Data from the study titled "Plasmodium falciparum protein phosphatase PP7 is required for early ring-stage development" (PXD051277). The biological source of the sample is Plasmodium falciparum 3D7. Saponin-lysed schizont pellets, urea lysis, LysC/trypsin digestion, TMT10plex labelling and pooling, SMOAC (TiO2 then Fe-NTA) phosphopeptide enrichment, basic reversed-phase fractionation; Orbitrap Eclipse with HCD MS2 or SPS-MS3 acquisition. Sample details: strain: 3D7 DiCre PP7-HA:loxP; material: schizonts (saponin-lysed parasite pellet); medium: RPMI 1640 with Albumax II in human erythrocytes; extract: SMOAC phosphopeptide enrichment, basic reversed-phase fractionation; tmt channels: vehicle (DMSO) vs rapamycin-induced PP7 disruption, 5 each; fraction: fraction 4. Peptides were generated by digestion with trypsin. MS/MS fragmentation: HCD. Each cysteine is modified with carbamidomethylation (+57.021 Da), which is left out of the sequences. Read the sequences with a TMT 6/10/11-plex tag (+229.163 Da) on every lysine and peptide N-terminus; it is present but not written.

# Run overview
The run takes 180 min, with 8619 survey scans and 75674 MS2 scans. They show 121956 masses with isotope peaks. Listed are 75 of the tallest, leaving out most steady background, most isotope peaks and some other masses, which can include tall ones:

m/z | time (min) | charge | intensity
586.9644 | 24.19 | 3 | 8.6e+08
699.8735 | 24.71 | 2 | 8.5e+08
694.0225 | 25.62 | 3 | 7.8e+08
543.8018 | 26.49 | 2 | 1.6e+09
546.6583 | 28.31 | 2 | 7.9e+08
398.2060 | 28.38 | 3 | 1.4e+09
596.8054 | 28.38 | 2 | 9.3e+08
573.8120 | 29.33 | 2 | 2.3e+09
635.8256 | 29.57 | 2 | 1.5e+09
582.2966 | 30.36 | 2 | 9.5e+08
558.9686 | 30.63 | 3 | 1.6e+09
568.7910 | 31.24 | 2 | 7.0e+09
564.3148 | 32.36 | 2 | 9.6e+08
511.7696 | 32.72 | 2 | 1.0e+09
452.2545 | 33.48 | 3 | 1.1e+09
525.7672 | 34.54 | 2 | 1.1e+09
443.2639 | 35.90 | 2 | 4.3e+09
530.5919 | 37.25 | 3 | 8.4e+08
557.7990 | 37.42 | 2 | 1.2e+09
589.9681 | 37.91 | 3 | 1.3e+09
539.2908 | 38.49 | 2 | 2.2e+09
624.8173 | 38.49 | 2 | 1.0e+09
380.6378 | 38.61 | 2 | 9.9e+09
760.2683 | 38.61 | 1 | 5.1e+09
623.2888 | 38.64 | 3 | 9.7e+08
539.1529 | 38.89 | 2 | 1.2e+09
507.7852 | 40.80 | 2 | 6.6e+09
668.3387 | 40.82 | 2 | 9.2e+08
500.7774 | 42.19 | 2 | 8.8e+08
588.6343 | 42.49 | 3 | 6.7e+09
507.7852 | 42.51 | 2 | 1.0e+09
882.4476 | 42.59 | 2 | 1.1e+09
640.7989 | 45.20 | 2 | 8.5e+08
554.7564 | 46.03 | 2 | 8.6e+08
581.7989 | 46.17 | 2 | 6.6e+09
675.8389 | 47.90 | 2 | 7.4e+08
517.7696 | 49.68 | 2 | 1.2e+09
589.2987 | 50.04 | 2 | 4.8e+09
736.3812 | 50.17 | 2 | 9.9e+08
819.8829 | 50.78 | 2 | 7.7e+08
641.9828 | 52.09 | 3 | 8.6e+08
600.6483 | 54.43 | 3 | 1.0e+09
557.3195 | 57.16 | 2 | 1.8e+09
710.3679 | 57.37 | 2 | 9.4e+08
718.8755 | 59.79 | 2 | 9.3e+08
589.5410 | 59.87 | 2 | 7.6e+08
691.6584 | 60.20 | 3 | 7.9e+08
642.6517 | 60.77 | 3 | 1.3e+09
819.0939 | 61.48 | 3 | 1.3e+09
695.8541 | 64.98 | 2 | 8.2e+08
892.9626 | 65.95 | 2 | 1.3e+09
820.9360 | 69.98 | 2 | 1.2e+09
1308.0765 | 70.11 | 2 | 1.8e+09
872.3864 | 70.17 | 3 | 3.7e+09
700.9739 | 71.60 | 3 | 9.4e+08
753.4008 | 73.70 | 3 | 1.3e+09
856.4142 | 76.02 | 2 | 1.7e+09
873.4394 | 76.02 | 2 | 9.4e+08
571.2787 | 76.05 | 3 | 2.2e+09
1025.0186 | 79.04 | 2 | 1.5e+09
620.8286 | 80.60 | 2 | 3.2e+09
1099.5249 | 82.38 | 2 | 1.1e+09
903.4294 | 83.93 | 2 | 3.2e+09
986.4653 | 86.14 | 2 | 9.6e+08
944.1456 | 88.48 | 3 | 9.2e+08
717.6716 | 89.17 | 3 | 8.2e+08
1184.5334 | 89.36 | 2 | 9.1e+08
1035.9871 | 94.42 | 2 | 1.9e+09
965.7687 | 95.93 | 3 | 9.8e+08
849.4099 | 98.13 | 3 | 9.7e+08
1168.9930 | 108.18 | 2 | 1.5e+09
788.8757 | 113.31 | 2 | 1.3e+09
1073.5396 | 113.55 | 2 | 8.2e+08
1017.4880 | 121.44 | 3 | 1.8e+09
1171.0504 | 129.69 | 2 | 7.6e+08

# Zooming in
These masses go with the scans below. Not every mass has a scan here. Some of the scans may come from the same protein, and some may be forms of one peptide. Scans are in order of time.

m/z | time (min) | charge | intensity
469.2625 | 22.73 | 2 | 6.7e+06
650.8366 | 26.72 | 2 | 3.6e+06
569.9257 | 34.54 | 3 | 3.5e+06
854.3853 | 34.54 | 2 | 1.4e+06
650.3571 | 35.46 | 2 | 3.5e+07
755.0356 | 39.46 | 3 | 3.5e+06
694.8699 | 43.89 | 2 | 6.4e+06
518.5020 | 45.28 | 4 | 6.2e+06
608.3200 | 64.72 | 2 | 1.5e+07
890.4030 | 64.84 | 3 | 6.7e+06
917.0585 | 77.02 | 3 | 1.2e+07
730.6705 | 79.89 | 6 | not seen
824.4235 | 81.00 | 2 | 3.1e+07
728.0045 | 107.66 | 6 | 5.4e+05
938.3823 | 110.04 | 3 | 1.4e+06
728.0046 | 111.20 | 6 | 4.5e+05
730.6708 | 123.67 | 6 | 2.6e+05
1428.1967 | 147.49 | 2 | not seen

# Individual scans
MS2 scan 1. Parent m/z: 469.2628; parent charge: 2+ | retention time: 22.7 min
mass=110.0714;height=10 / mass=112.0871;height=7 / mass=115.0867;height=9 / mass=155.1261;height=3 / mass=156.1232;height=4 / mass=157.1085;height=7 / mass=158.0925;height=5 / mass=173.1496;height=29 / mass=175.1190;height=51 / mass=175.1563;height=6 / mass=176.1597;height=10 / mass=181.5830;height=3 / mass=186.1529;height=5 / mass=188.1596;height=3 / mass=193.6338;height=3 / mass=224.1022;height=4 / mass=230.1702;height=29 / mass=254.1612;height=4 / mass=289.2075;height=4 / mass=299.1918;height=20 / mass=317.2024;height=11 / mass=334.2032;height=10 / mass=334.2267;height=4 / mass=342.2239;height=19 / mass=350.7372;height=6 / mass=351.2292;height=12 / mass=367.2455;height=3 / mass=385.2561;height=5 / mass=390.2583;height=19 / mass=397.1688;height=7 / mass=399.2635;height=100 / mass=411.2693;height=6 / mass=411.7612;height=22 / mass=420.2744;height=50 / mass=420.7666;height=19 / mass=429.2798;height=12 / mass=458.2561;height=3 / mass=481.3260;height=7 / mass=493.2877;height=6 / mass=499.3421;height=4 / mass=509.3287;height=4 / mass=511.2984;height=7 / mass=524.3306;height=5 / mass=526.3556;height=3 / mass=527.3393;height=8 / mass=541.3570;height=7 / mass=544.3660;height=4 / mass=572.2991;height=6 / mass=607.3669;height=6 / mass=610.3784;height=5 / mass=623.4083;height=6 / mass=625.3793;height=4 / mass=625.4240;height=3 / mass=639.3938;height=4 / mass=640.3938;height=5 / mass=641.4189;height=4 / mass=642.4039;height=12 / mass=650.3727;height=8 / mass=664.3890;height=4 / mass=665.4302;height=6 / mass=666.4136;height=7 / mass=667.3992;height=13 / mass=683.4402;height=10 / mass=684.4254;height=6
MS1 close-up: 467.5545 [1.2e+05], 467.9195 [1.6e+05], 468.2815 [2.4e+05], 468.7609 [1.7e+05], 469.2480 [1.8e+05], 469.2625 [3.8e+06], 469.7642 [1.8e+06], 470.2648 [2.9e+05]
Peak labels: no ion series assigned
Ranked matches: none found

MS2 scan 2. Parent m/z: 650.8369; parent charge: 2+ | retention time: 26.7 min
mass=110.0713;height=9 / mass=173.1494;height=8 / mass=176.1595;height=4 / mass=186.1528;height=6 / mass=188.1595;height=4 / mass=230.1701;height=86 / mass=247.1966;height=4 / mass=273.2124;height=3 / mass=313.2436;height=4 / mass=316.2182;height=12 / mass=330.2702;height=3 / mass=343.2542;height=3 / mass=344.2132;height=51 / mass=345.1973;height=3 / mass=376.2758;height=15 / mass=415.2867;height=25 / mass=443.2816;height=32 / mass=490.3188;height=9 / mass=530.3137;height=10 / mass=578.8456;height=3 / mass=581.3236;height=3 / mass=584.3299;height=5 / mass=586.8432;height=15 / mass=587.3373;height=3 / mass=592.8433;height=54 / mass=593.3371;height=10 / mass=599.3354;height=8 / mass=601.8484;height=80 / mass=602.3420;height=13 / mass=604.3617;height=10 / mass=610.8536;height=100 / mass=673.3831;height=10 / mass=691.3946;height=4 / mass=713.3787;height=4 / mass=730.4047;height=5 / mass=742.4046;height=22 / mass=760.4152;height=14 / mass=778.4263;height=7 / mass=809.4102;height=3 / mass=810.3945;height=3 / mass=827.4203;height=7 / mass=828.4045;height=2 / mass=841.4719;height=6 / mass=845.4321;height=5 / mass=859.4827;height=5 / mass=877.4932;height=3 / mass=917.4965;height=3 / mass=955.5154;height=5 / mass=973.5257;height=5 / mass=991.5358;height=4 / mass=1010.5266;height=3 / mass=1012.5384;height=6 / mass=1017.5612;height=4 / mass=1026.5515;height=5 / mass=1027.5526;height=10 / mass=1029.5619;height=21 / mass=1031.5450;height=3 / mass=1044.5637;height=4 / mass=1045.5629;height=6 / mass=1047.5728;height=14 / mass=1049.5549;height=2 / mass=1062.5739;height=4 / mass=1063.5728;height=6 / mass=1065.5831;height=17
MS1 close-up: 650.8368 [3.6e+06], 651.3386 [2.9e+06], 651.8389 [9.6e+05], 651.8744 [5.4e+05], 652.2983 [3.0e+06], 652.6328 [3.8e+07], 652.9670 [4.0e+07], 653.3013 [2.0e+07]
Peak labels: whole tag = 230.17, a1 = 316.22, b1 = 344.21, y1 = 376.28, a2 = 415.29, b2 = 443.28, y2 = 490.32, b3 = 530.31, y3-NH3 = 587.34, b4-H3PO4 = 599.34, parent-H3PO4++ = 601.85, y3 = 604.36, y4-H3PO4 = 673.38, b5-H3PO4 = 713.38, y5-H3PO4 = 760.42, b6-H3PO4 = 827.42, y6-H3PO4 = 859.48
Ranked matches: {"NVSS[Phospho]NNK": "95%"}

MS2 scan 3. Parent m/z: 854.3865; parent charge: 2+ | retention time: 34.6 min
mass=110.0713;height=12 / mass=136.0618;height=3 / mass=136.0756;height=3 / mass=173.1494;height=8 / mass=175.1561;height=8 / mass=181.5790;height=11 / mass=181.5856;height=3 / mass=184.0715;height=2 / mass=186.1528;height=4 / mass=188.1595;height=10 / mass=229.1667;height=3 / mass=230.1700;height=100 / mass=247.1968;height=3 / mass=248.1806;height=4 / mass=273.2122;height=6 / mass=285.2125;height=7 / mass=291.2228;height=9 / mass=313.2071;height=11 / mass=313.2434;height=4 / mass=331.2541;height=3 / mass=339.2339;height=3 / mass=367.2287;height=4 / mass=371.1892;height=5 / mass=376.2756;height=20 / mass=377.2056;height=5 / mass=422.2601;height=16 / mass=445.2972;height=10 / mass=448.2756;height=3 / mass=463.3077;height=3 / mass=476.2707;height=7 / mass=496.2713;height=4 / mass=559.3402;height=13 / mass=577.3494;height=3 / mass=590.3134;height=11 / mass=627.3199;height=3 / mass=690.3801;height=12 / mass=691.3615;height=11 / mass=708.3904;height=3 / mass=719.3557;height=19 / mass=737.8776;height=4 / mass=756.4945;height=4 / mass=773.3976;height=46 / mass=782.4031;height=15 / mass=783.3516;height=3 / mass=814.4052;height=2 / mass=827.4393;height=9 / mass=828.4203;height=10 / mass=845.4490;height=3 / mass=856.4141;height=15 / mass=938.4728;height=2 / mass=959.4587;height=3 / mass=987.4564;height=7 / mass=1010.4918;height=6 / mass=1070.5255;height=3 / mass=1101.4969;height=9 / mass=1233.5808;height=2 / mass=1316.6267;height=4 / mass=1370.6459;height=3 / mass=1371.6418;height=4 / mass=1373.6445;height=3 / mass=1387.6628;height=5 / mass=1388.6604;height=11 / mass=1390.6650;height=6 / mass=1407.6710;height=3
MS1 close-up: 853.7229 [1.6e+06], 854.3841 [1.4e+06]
Peak labels: imm. H = 110.07, imm. Y = 136.08, whole tag = 230.17, y1 = 376.28, b1 = 377.21, y2-H3PO4 = 445.30, b2-CH4SO = 476.27, y3-H3PO4 = 559.34, b3-CH4SO = 590.31, y4-H3PO4 = 690.38, b4-CH4SO = 719.36, b4 = 783.35, y5-H3PO4 = 827.44, b5-CH4SO = 856.41, b6-CH4SO = 987.46, y7-H3PO4 = 1070.53, b7-CH4SO = 1101.50, y8-H3PO4 = 1233.58
Ranked matches: {"M[Oxidation]YNEHMNS[Phospho]K": "95%"}

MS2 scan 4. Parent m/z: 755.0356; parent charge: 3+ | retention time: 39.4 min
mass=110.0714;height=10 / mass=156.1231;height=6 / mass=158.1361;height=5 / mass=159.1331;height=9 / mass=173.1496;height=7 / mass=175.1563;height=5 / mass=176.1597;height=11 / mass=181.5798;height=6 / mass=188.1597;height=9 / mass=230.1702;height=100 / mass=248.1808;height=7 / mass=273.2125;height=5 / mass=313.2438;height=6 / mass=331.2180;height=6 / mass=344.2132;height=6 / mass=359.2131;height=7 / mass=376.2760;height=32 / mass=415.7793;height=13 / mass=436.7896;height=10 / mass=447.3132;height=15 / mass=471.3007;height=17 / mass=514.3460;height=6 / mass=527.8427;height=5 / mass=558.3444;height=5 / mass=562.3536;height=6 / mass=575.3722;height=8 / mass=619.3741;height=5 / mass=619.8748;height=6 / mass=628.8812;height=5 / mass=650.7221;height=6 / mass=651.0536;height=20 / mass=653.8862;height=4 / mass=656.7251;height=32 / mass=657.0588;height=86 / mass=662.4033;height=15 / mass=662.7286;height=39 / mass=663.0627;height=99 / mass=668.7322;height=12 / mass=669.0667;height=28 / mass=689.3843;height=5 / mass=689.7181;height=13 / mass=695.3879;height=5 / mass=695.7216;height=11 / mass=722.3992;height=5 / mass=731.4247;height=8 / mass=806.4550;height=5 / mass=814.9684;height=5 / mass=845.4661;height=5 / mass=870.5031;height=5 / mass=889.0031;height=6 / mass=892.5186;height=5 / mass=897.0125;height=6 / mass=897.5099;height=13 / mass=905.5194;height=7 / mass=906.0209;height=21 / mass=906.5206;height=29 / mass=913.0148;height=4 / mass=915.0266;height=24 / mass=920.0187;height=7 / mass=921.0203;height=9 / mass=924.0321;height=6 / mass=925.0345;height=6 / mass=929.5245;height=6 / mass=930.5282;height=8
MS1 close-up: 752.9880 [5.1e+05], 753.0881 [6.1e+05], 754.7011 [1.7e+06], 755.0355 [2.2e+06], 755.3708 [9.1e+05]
Peak labels: no ion series assigned
Ranked matches: none found

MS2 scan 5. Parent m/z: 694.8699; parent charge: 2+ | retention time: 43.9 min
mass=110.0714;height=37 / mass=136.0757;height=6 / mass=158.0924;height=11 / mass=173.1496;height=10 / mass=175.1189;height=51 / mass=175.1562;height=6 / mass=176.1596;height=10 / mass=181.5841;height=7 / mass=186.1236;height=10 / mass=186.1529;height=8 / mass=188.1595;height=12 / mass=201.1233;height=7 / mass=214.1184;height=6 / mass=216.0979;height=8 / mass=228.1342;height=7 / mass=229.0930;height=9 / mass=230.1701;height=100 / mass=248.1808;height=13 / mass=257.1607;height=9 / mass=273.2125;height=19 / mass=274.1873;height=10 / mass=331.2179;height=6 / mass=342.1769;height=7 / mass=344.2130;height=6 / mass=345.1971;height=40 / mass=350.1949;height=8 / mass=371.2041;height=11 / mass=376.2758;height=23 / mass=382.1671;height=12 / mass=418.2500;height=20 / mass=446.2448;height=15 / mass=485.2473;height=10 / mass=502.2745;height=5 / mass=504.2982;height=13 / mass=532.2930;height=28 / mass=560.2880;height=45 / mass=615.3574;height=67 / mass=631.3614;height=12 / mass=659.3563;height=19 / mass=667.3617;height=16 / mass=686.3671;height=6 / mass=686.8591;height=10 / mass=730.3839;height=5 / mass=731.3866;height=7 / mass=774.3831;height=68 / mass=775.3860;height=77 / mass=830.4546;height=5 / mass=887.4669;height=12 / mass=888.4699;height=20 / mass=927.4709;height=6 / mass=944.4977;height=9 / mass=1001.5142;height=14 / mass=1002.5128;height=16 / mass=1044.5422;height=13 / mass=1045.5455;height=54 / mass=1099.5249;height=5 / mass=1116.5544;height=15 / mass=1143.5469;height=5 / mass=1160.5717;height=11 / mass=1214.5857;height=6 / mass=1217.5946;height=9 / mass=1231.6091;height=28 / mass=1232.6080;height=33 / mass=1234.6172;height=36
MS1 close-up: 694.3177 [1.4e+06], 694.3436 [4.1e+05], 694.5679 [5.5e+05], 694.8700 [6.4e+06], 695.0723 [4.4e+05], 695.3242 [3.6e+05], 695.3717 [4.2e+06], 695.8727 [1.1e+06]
Peak labels: y1-NH3 = 158.09, y1 = 175.12, whole tag = 230.17, y2-NH3 = 257.16, y2 = 274.19, LNN internal = 342.18, b1 = 345.20, y3-NH3 = 371.20, a2 = 418.25, b2 = 446.24, y4-NH3 = 485.25, y4 = 502.27, a3 = 532.29, b3 = 560.29, y5 = 615.36, a4 = 631.36, b4 = 659.36, y6 = 730.38, b5 = 774.38, b6 = 887.47, b7 = 1001.51, b7 isotope = 1002.51, y9 = 1044.54
Ranked matches: {"DTNVDLNNVR": "99%"}

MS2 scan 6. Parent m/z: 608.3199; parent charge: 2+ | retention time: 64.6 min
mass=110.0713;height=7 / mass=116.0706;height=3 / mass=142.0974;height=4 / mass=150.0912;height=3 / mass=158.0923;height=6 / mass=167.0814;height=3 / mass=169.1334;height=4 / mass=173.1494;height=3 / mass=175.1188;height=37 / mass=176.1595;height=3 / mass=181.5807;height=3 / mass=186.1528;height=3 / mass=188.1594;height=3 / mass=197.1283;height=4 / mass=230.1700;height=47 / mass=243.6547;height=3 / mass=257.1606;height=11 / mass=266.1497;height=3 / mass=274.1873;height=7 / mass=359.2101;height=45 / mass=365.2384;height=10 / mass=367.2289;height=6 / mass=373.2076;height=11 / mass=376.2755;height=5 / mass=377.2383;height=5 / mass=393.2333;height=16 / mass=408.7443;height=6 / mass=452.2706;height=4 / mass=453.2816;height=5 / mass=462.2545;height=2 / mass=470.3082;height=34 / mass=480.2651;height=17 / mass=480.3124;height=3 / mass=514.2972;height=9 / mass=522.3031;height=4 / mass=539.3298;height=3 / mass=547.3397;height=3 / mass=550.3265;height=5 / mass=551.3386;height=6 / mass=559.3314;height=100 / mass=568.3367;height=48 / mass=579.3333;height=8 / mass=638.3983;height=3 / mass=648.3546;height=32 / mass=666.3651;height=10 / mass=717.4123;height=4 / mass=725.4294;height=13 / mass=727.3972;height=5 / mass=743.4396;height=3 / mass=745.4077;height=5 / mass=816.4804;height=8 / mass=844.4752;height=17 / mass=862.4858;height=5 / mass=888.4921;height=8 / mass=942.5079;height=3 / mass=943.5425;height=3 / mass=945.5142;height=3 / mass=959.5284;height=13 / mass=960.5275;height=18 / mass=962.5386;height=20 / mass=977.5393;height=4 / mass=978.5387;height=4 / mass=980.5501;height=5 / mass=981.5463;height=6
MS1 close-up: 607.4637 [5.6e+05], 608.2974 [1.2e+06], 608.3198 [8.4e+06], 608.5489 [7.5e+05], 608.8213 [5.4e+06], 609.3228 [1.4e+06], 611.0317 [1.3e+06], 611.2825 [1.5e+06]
Peak labels: y1-NH3 = 158.09, PV-CO internal = 169.13, y1 = 175.12, PV internal = 197.13, whole tag = 230.17, y2-NH3 = 257.16, y2 = 274.19, a1 = 365.24, b1 = 393.23, a2 = 452.27, y4-NH3 = 453.28, b2-H2O = 462.25, y4 = 470.31, b2 = 480.27, y5-H3PO4 = 539.33, a3 = 551.34, parent-H3PO4++ = 559.33, b3 = 579.33, y6-H3PO4 = 638.40, b4-H3PO4 = 648.35, y7-H3PO4 = 725.43, b5-H3PO4 = 745.41, b6-H3PO4 = 844.48, b7-H3PO4 = 943.54
Ranked matches: {"YSVS[Phospho]PVVR": "99%"}

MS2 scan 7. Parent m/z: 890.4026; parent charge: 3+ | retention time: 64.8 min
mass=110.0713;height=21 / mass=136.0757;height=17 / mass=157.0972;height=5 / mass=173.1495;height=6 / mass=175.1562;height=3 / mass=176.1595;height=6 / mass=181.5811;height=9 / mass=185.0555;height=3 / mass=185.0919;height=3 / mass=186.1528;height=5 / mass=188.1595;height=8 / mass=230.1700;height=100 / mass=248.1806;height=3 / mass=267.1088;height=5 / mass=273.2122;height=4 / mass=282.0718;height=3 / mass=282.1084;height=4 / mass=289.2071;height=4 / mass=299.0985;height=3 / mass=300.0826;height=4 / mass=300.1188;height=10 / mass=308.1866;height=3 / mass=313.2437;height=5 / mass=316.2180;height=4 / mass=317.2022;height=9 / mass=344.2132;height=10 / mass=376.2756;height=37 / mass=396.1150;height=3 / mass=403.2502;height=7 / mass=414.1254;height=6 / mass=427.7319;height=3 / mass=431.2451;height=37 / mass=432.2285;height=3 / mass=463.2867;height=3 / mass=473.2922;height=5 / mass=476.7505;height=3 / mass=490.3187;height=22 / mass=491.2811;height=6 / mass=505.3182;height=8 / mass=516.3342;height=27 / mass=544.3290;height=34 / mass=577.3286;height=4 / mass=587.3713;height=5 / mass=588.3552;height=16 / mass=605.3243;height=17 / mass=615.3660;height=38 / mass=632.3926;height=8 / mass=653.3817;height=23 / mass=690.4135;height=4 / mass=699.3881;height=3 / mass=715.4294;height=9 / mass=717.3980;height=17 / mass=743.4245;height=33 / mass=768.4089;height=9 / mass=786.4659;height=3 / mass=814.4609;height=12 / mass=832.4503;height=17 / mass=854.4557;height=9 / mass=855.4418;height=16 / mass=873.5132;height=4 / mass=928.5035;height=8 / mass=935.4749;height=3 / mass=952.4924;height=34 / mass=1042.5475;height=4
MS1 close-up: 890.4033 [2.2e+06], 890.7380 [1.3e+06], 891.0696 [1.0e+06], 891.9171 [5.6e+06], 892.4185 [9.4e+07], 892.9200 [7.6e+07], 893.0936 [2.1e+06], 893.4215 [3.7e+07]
Peak labels: imm. Y = 136.08, PS-CO internal = 157.10, PS internal = 185.09, whole tag = 230.17, PSD-H2O internal = 282.11, a1 = 289.21, PSD internal = 300.12, b1 = 317.20, y1 = 376.28, a2 = 403.25, b2 = 431.25, y2-NH3 = 473.29, y6++ = 476.75, y2 = 490.32, a3 = 516.33, b3 = 544.33, a4 = 587.37, b4 = 615.37, y3 = 653.38, a5 = 715.43, b5 = 743.42, y4 = 768.41, a6 = 786.47, b6 = 814.46, y5 = 855.44, b7 = 928.50, y6-NH3 = 935.47, y6 = 952.49, b8 = 1042.55
Ranked matches: {"SNIAQANNS[Phospho]DDNYPSDYNK with an M+1 precursor": "90%"}

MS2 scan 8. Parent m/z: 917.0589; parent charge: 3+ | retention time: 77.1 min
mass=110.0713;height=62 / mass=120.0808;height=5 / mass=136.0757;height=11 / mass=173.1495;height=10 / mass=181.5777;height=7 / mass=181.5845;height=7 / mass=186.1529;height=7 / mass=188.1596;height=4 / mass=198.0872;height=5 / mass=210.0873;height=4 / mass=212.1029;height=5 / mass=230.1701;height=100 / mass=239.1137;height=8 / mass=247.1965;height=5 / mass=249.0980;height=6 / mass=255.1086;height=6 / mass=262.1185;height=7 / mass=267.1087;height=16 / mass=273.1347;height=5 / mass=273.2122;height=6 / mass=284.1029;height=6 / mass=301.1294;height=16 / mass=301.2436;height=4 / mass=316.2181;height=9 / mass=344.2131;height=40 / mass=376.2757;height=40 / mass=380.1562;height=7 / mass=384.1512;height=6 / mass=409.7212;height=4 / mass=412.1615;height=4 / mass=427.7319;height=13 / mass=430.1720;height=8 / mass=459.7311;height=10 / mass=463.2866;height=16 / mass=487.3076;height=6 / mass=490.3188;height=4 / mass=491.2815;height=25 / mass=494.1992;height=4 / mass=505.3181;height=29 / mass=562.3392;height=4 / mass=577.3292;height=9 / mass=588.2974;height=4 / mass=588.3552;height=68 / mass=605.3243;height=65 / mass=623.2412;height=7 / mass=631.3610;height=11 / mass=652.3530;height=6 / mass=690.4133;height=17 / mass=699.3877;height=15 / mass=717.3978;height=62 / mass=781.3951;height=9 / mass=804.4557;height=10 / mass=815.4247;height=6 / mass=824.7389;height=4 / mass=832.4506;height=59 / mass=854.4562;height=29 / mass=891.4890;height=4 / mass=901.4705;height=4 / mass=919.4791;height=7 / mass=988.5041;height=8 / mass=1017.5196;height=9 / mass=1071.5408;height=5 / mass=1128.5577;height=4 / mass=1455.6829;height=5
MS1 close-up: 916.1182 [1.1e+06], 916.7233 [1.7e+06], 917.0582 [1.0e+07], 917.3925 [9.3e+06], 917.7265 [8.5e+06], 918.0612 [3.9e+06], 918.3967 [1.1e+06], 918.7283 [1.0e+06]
Peak labels: imm. H = 110.07, imm. F = 120.08, imm. Y = 136.08, whole tag = 230.17, HE-CO internal = 239.11, HE-H2O internal = 249.10, FN internal = 262.12, HE internal = 267.11, a1 = 316.22, b1 = 344.21, y1 = 376.28, y5-CH4SO++ = 427.73, y5++ = 459.73, a2 = 463.29, y2-H2O = 487.31, b2 = 491.28, y2 = 505.32, a3 = 577.33, b3-NH3 = 588.30, y3-CH4SO = 588.36, b3 = 605.32, y3 = 652.35, y4-CH4SO = 717.40, y4 = 781.40, a5 = 804.46, b5-NH3 = 815.42, b5 = 832.45, y5-CH4SO = 854.46, a6 = 891.49, b6-H2O = 901.47, b6 = 919.48, b7-H3PO4 = 988.50
Ranked matches: {"NFNLNSS[Phospho]TGTNEY[Phospho]HEM[Oxidation]EK": "50%", "NFNLNSS[Phospho]T[Phospho]GTNEYHEM[Oxidation]EK": "10%", "NFNLNSS[Phospho]TGT[Phospho]NEYHEM[Oxidation]EK": "10%", "NFNLNSST[Phospho]GTNEY[Phospho]HEM[Oxidation]EK": "10%"}

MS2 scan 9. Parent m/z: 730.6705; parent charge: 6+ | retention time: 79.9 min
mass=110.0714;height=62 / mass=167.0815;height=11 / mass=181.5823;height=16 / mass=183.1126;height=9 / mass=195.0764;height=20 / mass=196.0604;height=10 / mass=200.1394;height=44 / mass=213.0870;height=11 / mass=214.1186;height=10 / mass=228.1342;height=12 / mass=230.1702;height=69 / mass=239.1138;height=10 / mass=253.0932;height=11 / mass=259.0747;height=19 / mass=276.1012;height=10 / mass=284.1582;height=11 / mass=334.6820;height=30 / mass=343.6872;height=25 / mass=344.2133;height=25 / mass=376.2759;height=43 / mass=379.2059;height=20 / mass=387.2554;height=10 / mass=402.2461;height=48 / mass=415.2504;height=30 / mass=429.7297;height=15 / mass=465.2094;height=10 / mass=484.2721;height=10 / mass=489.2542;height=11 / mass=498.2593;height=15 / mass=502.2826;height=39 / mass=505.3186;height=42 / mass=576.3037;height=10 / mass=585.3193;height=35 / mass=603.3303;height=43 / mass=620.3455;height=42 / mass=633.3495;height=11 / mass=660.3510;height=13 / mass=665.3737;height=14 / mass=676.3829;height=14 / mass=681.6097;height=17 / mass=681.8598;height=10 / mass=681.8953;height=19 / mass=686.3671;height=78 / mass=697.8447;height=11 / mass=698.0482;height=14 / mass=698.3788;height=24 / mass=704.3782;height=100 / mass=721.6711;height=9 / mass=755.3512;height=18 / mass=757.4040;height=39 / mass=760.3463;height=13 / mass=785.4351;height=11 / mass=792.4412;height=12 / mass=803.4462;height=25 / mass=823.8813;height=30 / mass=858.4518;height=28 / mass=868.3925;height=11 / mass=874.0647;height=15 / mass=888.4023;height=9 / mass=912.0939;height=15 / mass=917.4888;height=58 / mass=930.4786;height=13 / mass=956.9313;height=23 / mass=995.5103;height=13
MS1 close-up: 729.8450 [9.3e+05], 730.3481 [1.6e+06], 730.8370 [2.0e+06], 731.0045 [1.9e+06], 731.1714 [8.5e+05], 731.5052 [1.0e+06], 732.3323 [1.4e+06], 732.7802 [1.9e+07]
Peak labels: imm. H = 110.07, NI-CO internal = 200.14, VN internal = 214.12, NI internal = 228.13, whole tag = 230.17, HT internal = 239.11, DH internal = 253.09, M[Oxidation]Q internal = 276.10, b1 = 344.21, y1 = 376.28, y4++ = 379.21, a2 = 387.26, b2 = 415.25, y5++ = 429.73, b3-H2O = 484.27, y6-H2O++ = 489.25, y6++ = 498.26, b3 = 502.28, y2 = 505.32, y8++ = 576.30, b4-H2O = 585.32, b4 = 603.33, y3 = 620.35, a5 = 676.38, b5-H2O = 686.37, b5 = 704.38, y11-H3PO4++ = 755.35, y4 = 757.40, b6-H2O = 785.44, b6 = 803.45, y12-H3PO4++ = 823.88, y5 = 858.45, y13-H3PO4++ = 888.40, b7 = 917.49, y14-H3PO4++ = 956.93, y6 = 995.51
Ranked matches: {"NASTTVNIEM[Oxidation]QNIDNIDHIHEHS[Phospho]CEGVHTHDEK": "99%"}

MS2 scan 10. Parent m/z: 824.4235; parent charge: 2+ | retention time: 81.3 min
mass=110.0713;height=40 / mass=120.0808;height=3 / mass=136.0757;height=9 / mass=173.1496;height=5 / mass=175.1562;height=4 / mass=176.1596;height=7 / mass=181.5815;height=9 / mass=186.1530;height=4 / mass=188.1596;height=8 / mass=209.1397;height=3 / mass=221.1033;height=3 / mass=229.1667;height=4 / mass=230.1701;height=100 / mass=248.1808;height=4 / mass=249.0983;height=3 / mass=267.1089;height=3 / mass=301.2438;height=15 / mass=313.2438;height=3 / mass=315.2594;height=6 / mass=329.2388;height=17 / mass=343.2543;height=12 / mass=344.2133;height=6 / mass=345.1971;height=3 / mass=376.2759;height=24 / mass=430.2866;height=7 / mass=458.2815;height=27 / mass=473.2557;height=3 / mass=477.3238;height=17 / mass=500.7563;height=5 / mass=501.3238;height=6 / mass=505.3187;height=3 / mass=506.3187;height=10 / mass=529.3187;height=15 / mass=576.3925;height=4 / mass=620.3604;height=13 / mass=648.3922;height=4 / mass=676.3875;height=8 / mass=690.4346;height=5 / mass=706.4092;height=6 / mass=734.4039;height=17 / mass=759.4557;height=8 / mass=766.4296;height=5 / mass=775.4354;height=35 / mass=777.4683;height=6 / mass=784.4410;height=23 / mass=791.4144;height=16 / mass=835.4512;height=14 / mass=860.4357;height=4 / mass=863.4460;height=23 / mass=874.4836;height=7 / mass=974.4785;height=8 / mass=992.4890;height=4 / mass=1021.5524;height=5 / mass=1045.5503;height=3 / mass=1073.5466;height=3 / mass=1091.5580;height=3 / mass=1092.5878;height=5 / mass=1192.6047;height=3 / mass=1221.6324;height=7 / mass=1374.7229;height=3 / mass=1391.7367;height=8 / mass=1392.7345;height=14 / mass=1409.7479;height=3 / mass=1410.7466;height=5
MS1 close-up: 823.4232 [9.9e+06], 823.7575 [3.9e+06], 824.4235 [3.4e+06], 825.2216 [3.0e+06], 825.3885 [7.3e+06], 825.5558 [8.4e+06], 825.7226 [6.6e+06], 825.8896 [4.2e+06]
Peak labels: imm. F = 120.08, whole tag = 230.17, a1 = 301.24, b1 = 329.24, y1 = 376.28, a2 = 430.29, b2 = 458.28, y2 = 477.32, a3 = 501.32, b3 = 529.32, y3 = 576.39, a4 = 648.39, b4 = 676.39, y4 = 690.43, y5-H3PO4 = 759.46, parent-H3PO4++ = 775.44, b5 = 791.41, b6-H3PO4 = 860.44, y6-H3PO4 = 874.48, b7-H3PO4 = 974.48, y7-H3PO4 = 1021.55, b8-H3PO4 = 1073.55, y8-H3PO4 = 1092.59, y9-H3PO4 = 1221.63
Ranked matches: {"VEAFDS[Phospho]NVTK": "99%"}

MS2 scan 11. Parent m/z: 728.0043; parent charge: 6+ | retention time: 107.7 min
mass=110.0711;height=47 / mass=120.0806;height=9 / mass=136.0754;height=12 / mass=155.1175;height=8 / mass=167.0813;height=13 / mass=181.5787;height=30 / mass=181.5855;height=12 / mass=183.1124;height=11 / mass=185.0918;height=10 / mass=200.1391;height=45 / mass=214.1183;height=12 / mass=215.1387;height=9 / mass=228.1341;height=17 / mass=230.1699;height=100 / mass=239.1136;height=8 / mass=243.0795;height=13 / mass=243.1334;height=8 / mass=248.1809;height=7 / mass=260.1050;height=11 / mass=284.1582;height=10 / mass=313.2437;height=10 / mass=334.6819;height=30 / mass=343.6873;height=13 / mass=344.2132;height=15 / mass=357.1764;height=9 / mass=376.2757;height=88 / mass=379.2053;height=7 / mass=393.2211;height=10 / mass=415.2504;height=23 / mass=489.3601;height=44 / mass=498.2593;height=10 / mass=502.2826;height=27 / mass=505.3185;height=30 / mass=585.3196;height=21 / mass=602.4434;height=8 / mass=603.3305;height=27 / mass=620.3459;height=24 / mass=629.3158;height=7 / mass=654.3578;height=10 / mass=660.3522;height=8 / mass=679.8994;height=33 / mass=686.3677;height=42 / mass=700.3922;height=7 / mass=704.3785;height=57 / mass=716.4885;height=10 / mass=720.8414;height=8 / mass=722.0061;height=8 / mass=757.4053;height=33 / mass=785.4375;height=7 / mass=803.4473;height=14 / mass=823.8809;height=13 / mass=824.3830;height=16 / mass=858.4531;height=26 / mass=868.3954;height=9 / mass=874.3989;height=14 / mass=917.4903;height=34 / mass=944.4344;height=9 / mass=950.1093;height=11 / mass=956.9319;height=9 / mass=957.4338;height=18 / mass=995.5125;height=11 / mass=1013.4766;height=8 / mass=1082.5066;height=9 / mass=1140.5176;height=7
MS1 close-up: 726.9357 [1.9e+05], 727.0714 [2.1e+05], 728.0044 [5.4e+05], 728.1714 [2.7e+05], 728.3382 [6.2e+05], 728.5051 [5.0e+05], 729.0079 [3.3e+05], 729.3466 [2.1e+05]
Against scan 9, this peptide measures about 16.00 Da lighter. Shared peaks include that scan's y1, y2, y3, y4, y4++, y5, y6 and y6++.
Peak labels: imm. H = 110.07, NI-CO internal = 200.14, VN internal = 214.12, IE-CO internal = 215.14, NI internal = 228.13, whole tag = 230.17, HT internal = 239.11, IE internal = 243.13, MQ internal = 260.11, b1 = 344.21, NIE internal = 357.18, y1 = 376.28, y4++ = 379.21, b2 = 415.25, y6++ = 498.26, b3 = 502.28, y2 = 505.32, b4-H2O = 585.32, b4 = 603.33, y3 = 620.35, b5-H2O = 686.37, b5 = 704.38, y10++ = 720.84, y4 = 757.41, b6-H2O = 785.44, b6 = 803.45, y12-H3PO4++ = 823.88, y12-H3PO4++ isotope = 824.38, y5 = 858.45, b7 = 917.49, y14-H3PO4++ = 956.93, y14-H3PO4++ isotope = 957.43, y6 = 995.51, y15-H3PO4++ = 1013.48
Ranked matches: {"NASTTVNIEMQNIDNIDHIHEHS[Phospho]CEGVHTHDEK": "99%"}

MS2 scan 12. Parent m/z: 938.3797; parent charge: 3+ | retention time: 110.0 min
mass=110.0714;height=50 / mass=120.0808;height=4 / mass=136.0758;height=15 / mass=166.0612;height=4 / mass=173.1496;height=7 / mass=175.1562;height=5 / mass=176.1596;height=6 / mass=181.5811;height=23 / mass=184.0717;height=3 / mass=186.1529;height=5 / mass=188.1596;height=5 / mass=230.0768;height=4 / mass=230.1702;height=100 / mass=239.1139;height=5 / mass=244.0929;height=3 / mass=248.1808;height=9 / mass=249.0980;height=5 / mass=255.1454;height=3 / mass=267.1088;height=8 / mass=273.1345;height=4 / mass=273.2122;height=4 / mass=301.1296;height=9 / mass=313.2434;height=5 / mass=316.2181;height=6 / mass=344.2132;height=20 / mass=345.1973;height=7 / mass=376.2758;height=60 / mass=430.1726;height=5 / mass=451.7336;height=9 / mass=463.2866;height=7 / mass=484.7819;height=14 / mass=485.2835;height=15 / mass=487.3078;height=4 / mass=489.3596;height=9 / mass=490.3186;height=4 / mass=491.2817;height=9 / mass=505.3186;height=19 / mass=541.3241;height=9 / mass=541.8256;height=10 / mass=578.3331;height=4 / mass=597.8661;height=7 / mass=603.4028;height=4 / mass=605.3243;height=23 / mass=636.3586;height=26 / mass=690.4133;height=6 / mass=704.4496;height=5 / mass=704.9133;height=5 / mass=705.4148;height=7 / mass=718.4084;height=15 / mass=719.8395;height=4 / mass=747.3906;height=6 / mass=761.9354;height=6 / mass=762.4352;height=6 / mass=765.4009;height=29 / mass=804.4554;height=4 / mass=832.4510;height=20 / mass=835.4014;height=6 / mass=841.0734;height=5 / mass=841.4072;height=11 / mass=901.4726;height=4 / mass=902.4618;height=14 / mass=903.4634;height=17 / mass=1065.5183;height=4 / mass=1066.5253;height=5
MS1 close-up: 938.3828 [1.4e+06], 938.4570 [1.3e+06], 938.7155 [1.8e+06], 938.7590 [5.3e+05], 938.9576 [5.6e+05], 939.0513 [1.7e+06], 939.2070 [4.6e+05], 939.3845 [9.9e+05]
Peak labels: imm. H = 110.07, imm. F = 120.08, imm. Y = 136.08, whole tag = 230.17, HE-CO internal = 239.11, NE internal = 244.09, HE-H2O internal = 249.10, HE internal = 267.11, YH-CO internal = 273.13, YH internal = 301.13, a1 = 316.22, b1 = 344.21, y1 = 376.28, EYH internal = 430.17, y5++ = 451.73, a2 = 463.29, y2-H2O = 487.31, b2 = 491.28, y2 = 505.32, b3 = 605.32, y3 = 636.36, a4 = 690.41, b4 = 718.41, y4-H2O = 747.39, y4 = 765.40, a5 = 804.46, b5 = 832.45, b6-H3PO4 = 901.47, y5 = 902.46, y6 = 1065.52, y6 isotope = 1066.53
Ranked matches: {"NFNLNS[Phospho]S[Phospho]TGT[Phospho]NEYHEMEK": "30%", "NFNLNS[Phospho]S[Phospho]T[Phospho]GTNEYHEMEK": "30%", "NFNLNS[Phospho]ST[Phospho]GT[Phospho]NEYHEMEK": "20%", "NFNLNSS[Phospho]T[Phospho]GT[Phospho]NEYHEMEK": "10%"}

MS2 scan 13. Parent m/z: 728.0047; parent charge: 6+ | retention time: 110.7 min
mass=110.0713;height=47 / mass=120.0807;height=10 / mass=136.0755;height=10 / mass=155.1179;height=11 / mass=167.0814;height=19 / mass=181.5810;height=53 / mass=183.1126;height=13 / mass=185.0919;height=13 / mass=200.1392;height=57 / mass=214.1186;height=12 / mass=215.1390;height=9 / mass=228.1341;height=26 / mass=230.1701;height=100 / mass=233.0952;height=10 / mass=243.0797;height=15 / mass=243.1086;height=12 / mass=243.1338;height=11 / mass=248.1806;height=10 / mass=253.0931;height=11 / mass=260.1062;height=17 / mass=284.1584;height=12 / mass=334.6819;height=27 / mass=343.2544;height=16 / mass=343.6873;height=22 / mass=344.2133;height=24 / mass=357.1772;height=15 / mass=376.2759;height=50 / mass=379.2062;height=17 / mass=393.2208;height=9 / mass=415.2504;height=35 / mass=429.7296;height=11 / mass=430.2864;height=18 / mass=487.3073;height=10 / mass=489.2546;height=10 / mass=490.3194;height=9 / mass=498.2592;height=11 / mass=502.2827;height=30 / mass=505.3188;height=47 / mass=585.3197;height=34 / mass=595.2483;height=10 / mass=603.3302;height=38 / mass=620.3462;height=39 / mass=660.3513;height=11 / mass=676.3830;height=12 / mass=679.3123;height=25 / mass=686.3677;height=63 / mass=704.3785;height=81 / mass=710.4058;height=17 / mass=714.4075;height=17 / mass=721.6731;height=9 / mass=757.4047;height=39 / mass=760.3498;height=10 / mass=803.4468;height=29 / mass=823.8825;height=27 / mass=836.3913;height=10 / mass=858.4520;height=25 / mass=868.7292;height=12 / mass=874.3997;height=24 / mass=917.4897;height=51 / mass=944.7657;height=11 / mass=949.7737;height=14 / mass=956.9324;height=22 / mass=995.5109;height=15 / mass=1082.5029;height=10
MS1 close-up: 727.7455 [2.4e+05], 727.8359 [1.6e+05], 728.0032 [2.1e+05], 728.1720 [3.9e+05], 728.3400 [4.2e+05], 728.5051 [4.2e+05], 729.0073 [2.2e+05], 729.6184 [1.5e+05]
Same precursor as scan 11, but 3 min later. Recurring here: scan 11's y1, y2, y3, y4, y4++, y5, y6 and y6++.
Peak labels: imm. H = 110.07, NI-CO internal = 200.14, VN internal = 214.12, IE-CO internal = 215.14, NI internal = 228.13, whole tag = 230.17, QN internal = 243.11, IE internal = 243.13, DH internal = 253.09, MQ internal = 260.11, b1 = 344.21, NIE internal = 357.18, y1 = 376.28, y4++ = 379.21, b2 = 415.25, y5++ = 429.73, y2-H2O = 487.31, y6-H2O++ = 489.25, y6++ = 498.26, b3 = 502.28, y2 = 505.32, b4-H2O = 585.32, b4 = 603.33, y3 = 620.35, a5 = 676.38, b5-H2O = 686.37, b5 = 704.38, y4 = 757.40, b6 = 803.45, y12-H3PO4++ = 823.88, y5 = 858.45, b7 = 917.49, y14-H3PO4++ = 956.93, y6 = 995.51
Ranked matches: {"NASTTVNIEMQNIDNIDHIHEHS[Phospho]CEGVHTHDEK": "90%"}

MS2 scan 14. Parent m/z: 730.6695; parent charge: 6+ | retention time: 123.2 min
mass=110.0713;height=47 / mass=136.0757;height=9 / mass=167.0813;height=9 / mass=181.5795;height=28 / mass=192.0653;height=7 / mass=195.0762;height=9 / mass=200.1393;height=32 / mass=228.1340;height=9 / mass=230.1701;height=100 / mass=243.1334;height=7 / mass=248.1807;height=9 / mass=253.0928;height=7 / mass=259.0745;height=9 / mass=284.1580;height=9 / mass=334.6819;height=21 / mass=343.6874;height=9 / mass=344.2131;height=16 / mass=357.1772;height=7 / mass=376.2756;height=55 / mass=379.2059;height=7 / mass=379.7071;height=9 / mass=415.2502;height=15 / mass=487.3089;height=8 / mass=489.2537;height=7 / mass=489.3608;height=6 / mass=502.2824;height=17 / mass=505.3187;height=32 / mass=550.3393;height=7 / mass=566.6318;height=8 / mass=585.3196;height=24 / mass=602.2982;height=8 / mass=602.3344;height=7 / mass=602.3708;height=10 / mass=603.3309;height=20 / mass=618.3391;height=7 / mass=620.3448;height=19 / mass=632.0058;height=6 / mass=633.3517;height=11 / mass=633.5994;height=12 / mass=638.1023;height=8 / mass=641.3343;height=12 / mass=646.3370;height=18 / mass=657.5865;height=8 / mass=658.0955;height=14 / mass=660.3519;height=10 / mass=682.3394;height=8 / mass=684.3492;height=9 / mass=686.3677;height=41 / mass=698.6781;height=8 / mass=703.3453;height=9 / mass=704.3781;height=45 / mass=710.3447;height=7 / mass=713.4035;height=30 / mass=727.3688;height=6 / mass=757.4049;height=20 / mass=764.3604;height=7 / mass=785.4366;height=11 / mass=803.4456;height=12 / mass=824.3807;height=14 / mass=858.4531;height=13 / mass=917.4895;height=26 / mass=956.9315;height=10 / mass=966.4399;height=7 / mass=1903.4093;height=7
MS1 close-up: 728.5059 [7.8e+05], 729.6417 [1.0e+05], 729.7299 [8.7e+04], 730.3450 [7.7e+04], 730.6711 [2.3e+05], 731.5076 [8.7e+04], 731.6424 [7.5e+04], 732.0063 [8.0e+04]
The same precursor as scan 9, but 43 min later. Recurring here: that scan's b6, b7, y1, y2, y3, y4, y4++ and y5.
Peak labels: imm. H = 110.07, NI-CO internal = 200.14, NI internal = 228.13, whole tag = 230.17, IE internal = 243.13, DH internal = 253.09, b1 = 344.21, NIE internal = 357.18, y1 = 376.28, y4++ = 379.21, b2 = 415.25, y2-H2O = 487.31, y6-H2O++ = 489.25, b3 = 502.28, y2 = 505.32, b4-H2O = 585.32, y3-H2O = 602.33, b4 = 603.33, y3 = 620.34, b5-H2O = 686.37, b5 = 704.38, y4 = 757.40, b6-H2O = 785.44, b6 = 803.45, y5 = 858.45, b7 = 917.49, y14-H3PO4++ = 956.93
Ranked matches: {"NASTTVNIEM[Oxidation]QNIDNIDHIHEHS[Phospho]CEGVHTHDEK": "75%", "NASTTVNIEM[Oxidation]QNIDNIDHIHEHSCEGVHT[Phospho]HDEK": "10%"}

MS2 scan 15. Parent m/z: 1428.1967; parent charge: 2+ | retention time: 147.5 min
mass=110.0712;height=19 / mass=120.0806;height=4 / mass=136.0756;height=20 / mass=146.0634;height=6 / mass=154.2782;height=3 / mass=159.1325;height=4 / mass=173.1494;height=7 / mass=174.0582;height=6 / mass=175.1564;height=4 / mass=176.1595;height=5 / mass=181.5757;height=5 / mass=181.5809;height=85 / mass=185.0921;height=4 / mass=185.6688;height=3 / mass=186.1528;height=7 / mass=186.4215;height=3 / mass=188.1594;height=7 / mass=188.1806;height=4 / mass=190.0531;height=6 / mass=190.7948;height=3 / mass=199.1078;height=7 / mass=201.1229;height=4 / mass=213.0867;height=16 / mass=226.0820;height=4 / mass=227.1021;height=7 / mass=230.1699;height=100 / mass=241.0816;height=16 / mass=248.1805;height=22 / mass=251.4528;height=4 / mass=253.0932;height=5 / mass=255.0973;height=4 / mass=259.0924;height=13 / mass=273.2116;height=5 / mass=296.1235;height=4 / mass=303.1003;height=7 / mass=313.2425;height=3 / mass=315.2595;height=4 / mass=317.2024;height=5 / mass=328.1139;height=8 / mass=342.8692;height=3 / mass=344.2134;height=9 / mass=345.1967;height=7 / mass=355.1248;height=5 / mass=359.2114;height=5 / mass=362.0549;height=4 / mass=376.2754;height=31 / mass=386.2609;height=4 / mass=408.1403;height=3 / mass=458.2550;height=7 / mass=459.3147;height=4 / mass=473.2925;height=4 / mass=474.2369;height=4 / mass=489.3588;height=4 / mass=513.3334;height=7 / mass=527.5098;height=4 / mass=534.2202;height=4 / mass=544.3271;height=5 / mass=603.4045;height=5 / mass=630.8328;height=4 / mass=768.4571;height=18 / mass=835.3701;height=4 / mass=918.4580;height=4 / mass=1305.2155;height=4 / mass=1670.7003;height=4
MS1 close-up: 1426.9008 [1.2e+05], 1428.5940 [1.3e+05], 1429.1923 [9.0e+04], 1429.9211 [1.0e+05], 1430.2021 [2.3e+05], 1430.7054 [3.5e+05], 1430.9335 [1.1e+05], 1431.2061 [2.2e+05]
Peak labels: no ion series assigned
Ranked matches: unknown

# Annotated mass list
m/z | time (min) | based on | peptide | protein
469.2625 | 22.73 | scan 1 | unknown | -
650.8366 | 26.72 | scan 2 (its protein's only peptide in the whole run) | NVSS[Phospho]NNK | Rab3 GTPase-activating protein non-catalytic subunit, putative (Q8IJN4) (rests on one peptide)
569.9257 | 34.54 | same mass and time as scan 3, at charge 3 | M[Oxidation]YNEHMNS[Phospho]K | Protein FAM33A (O97253)
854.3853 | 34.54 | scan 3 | M[Oxidation]YNEHMNS[Phospho]K | Protein FAM33A (O97253)
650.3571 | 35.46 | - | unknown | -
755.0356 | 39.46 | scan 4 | unknown | -
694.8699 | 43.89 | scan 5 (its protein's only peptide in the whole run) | DTNVDLNNVR | T-complex protein 1 subunit delta (C0H5I7) (rests on one peptide)
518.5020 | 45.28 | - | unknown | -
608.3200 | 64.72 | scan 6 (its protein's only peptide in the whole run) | YSVS[Phospho]PVVR | Elongation factor 2 (Q8IKW5) (rests on one peptide)
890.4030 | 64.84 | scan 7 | SNIAQANNS[Phospho]DDNYPSDYNK with an M+1 precursor | Adenylyl cyclase beta (C0H4R1)
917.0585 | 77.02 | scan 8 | NFNLNSS[Phospho]TGTNEY[Phospho]HEM[Oxidation]EK (site uncertain) | Protein FAM33A (O97253)
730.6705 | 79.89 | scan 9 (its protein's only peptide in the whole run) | NASTTVNIEM[Oxidation]QNIDNIDHIHEHS[Phospho]CEGVHTHDEK | ZIP1 (rests on one peptide)
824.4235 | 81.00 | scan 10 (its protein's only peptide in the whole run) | VEAFDS[Phospho]NVTK | Ribosome associated membrane protein RAMP4, putative (Q8I655) (rests on one peptide)
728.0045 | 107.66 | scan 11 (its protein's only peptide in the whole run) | NASTTVNIEMQNIDNIDHIHEHS[Phospho]CEGVHTHDEK | ZIP1 (rests on one peptide)
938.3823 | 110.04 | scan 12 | NFNLNS[Phospho]S[Phospho]TGT[Phospho]NEYHEMEK (site uncertain) | Protein FAM33A (O97253)
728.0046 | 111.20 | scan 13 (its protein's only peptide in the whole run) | NASTTVNIEMQNIDNIDHIHEHS[Phospho]CEGVHTHDEK | ZIP1 (rests on one peptide)
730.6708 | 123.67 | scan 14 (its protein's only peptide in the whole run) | NASTTVNIEM[Oxidation]QNIDNIDHIHEHS[Phospho]CEGVHTHDEK (site uncertain) | ZIP1 (rests on one peptide)
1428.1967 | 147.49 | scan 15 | unknown | -

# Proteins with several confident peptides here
- Scans 3, 8 and 12: 2 peptides of Protein FAM33A (PF3D7_0307500, O97253). These scans cover residues 155-181 of its 389 residues.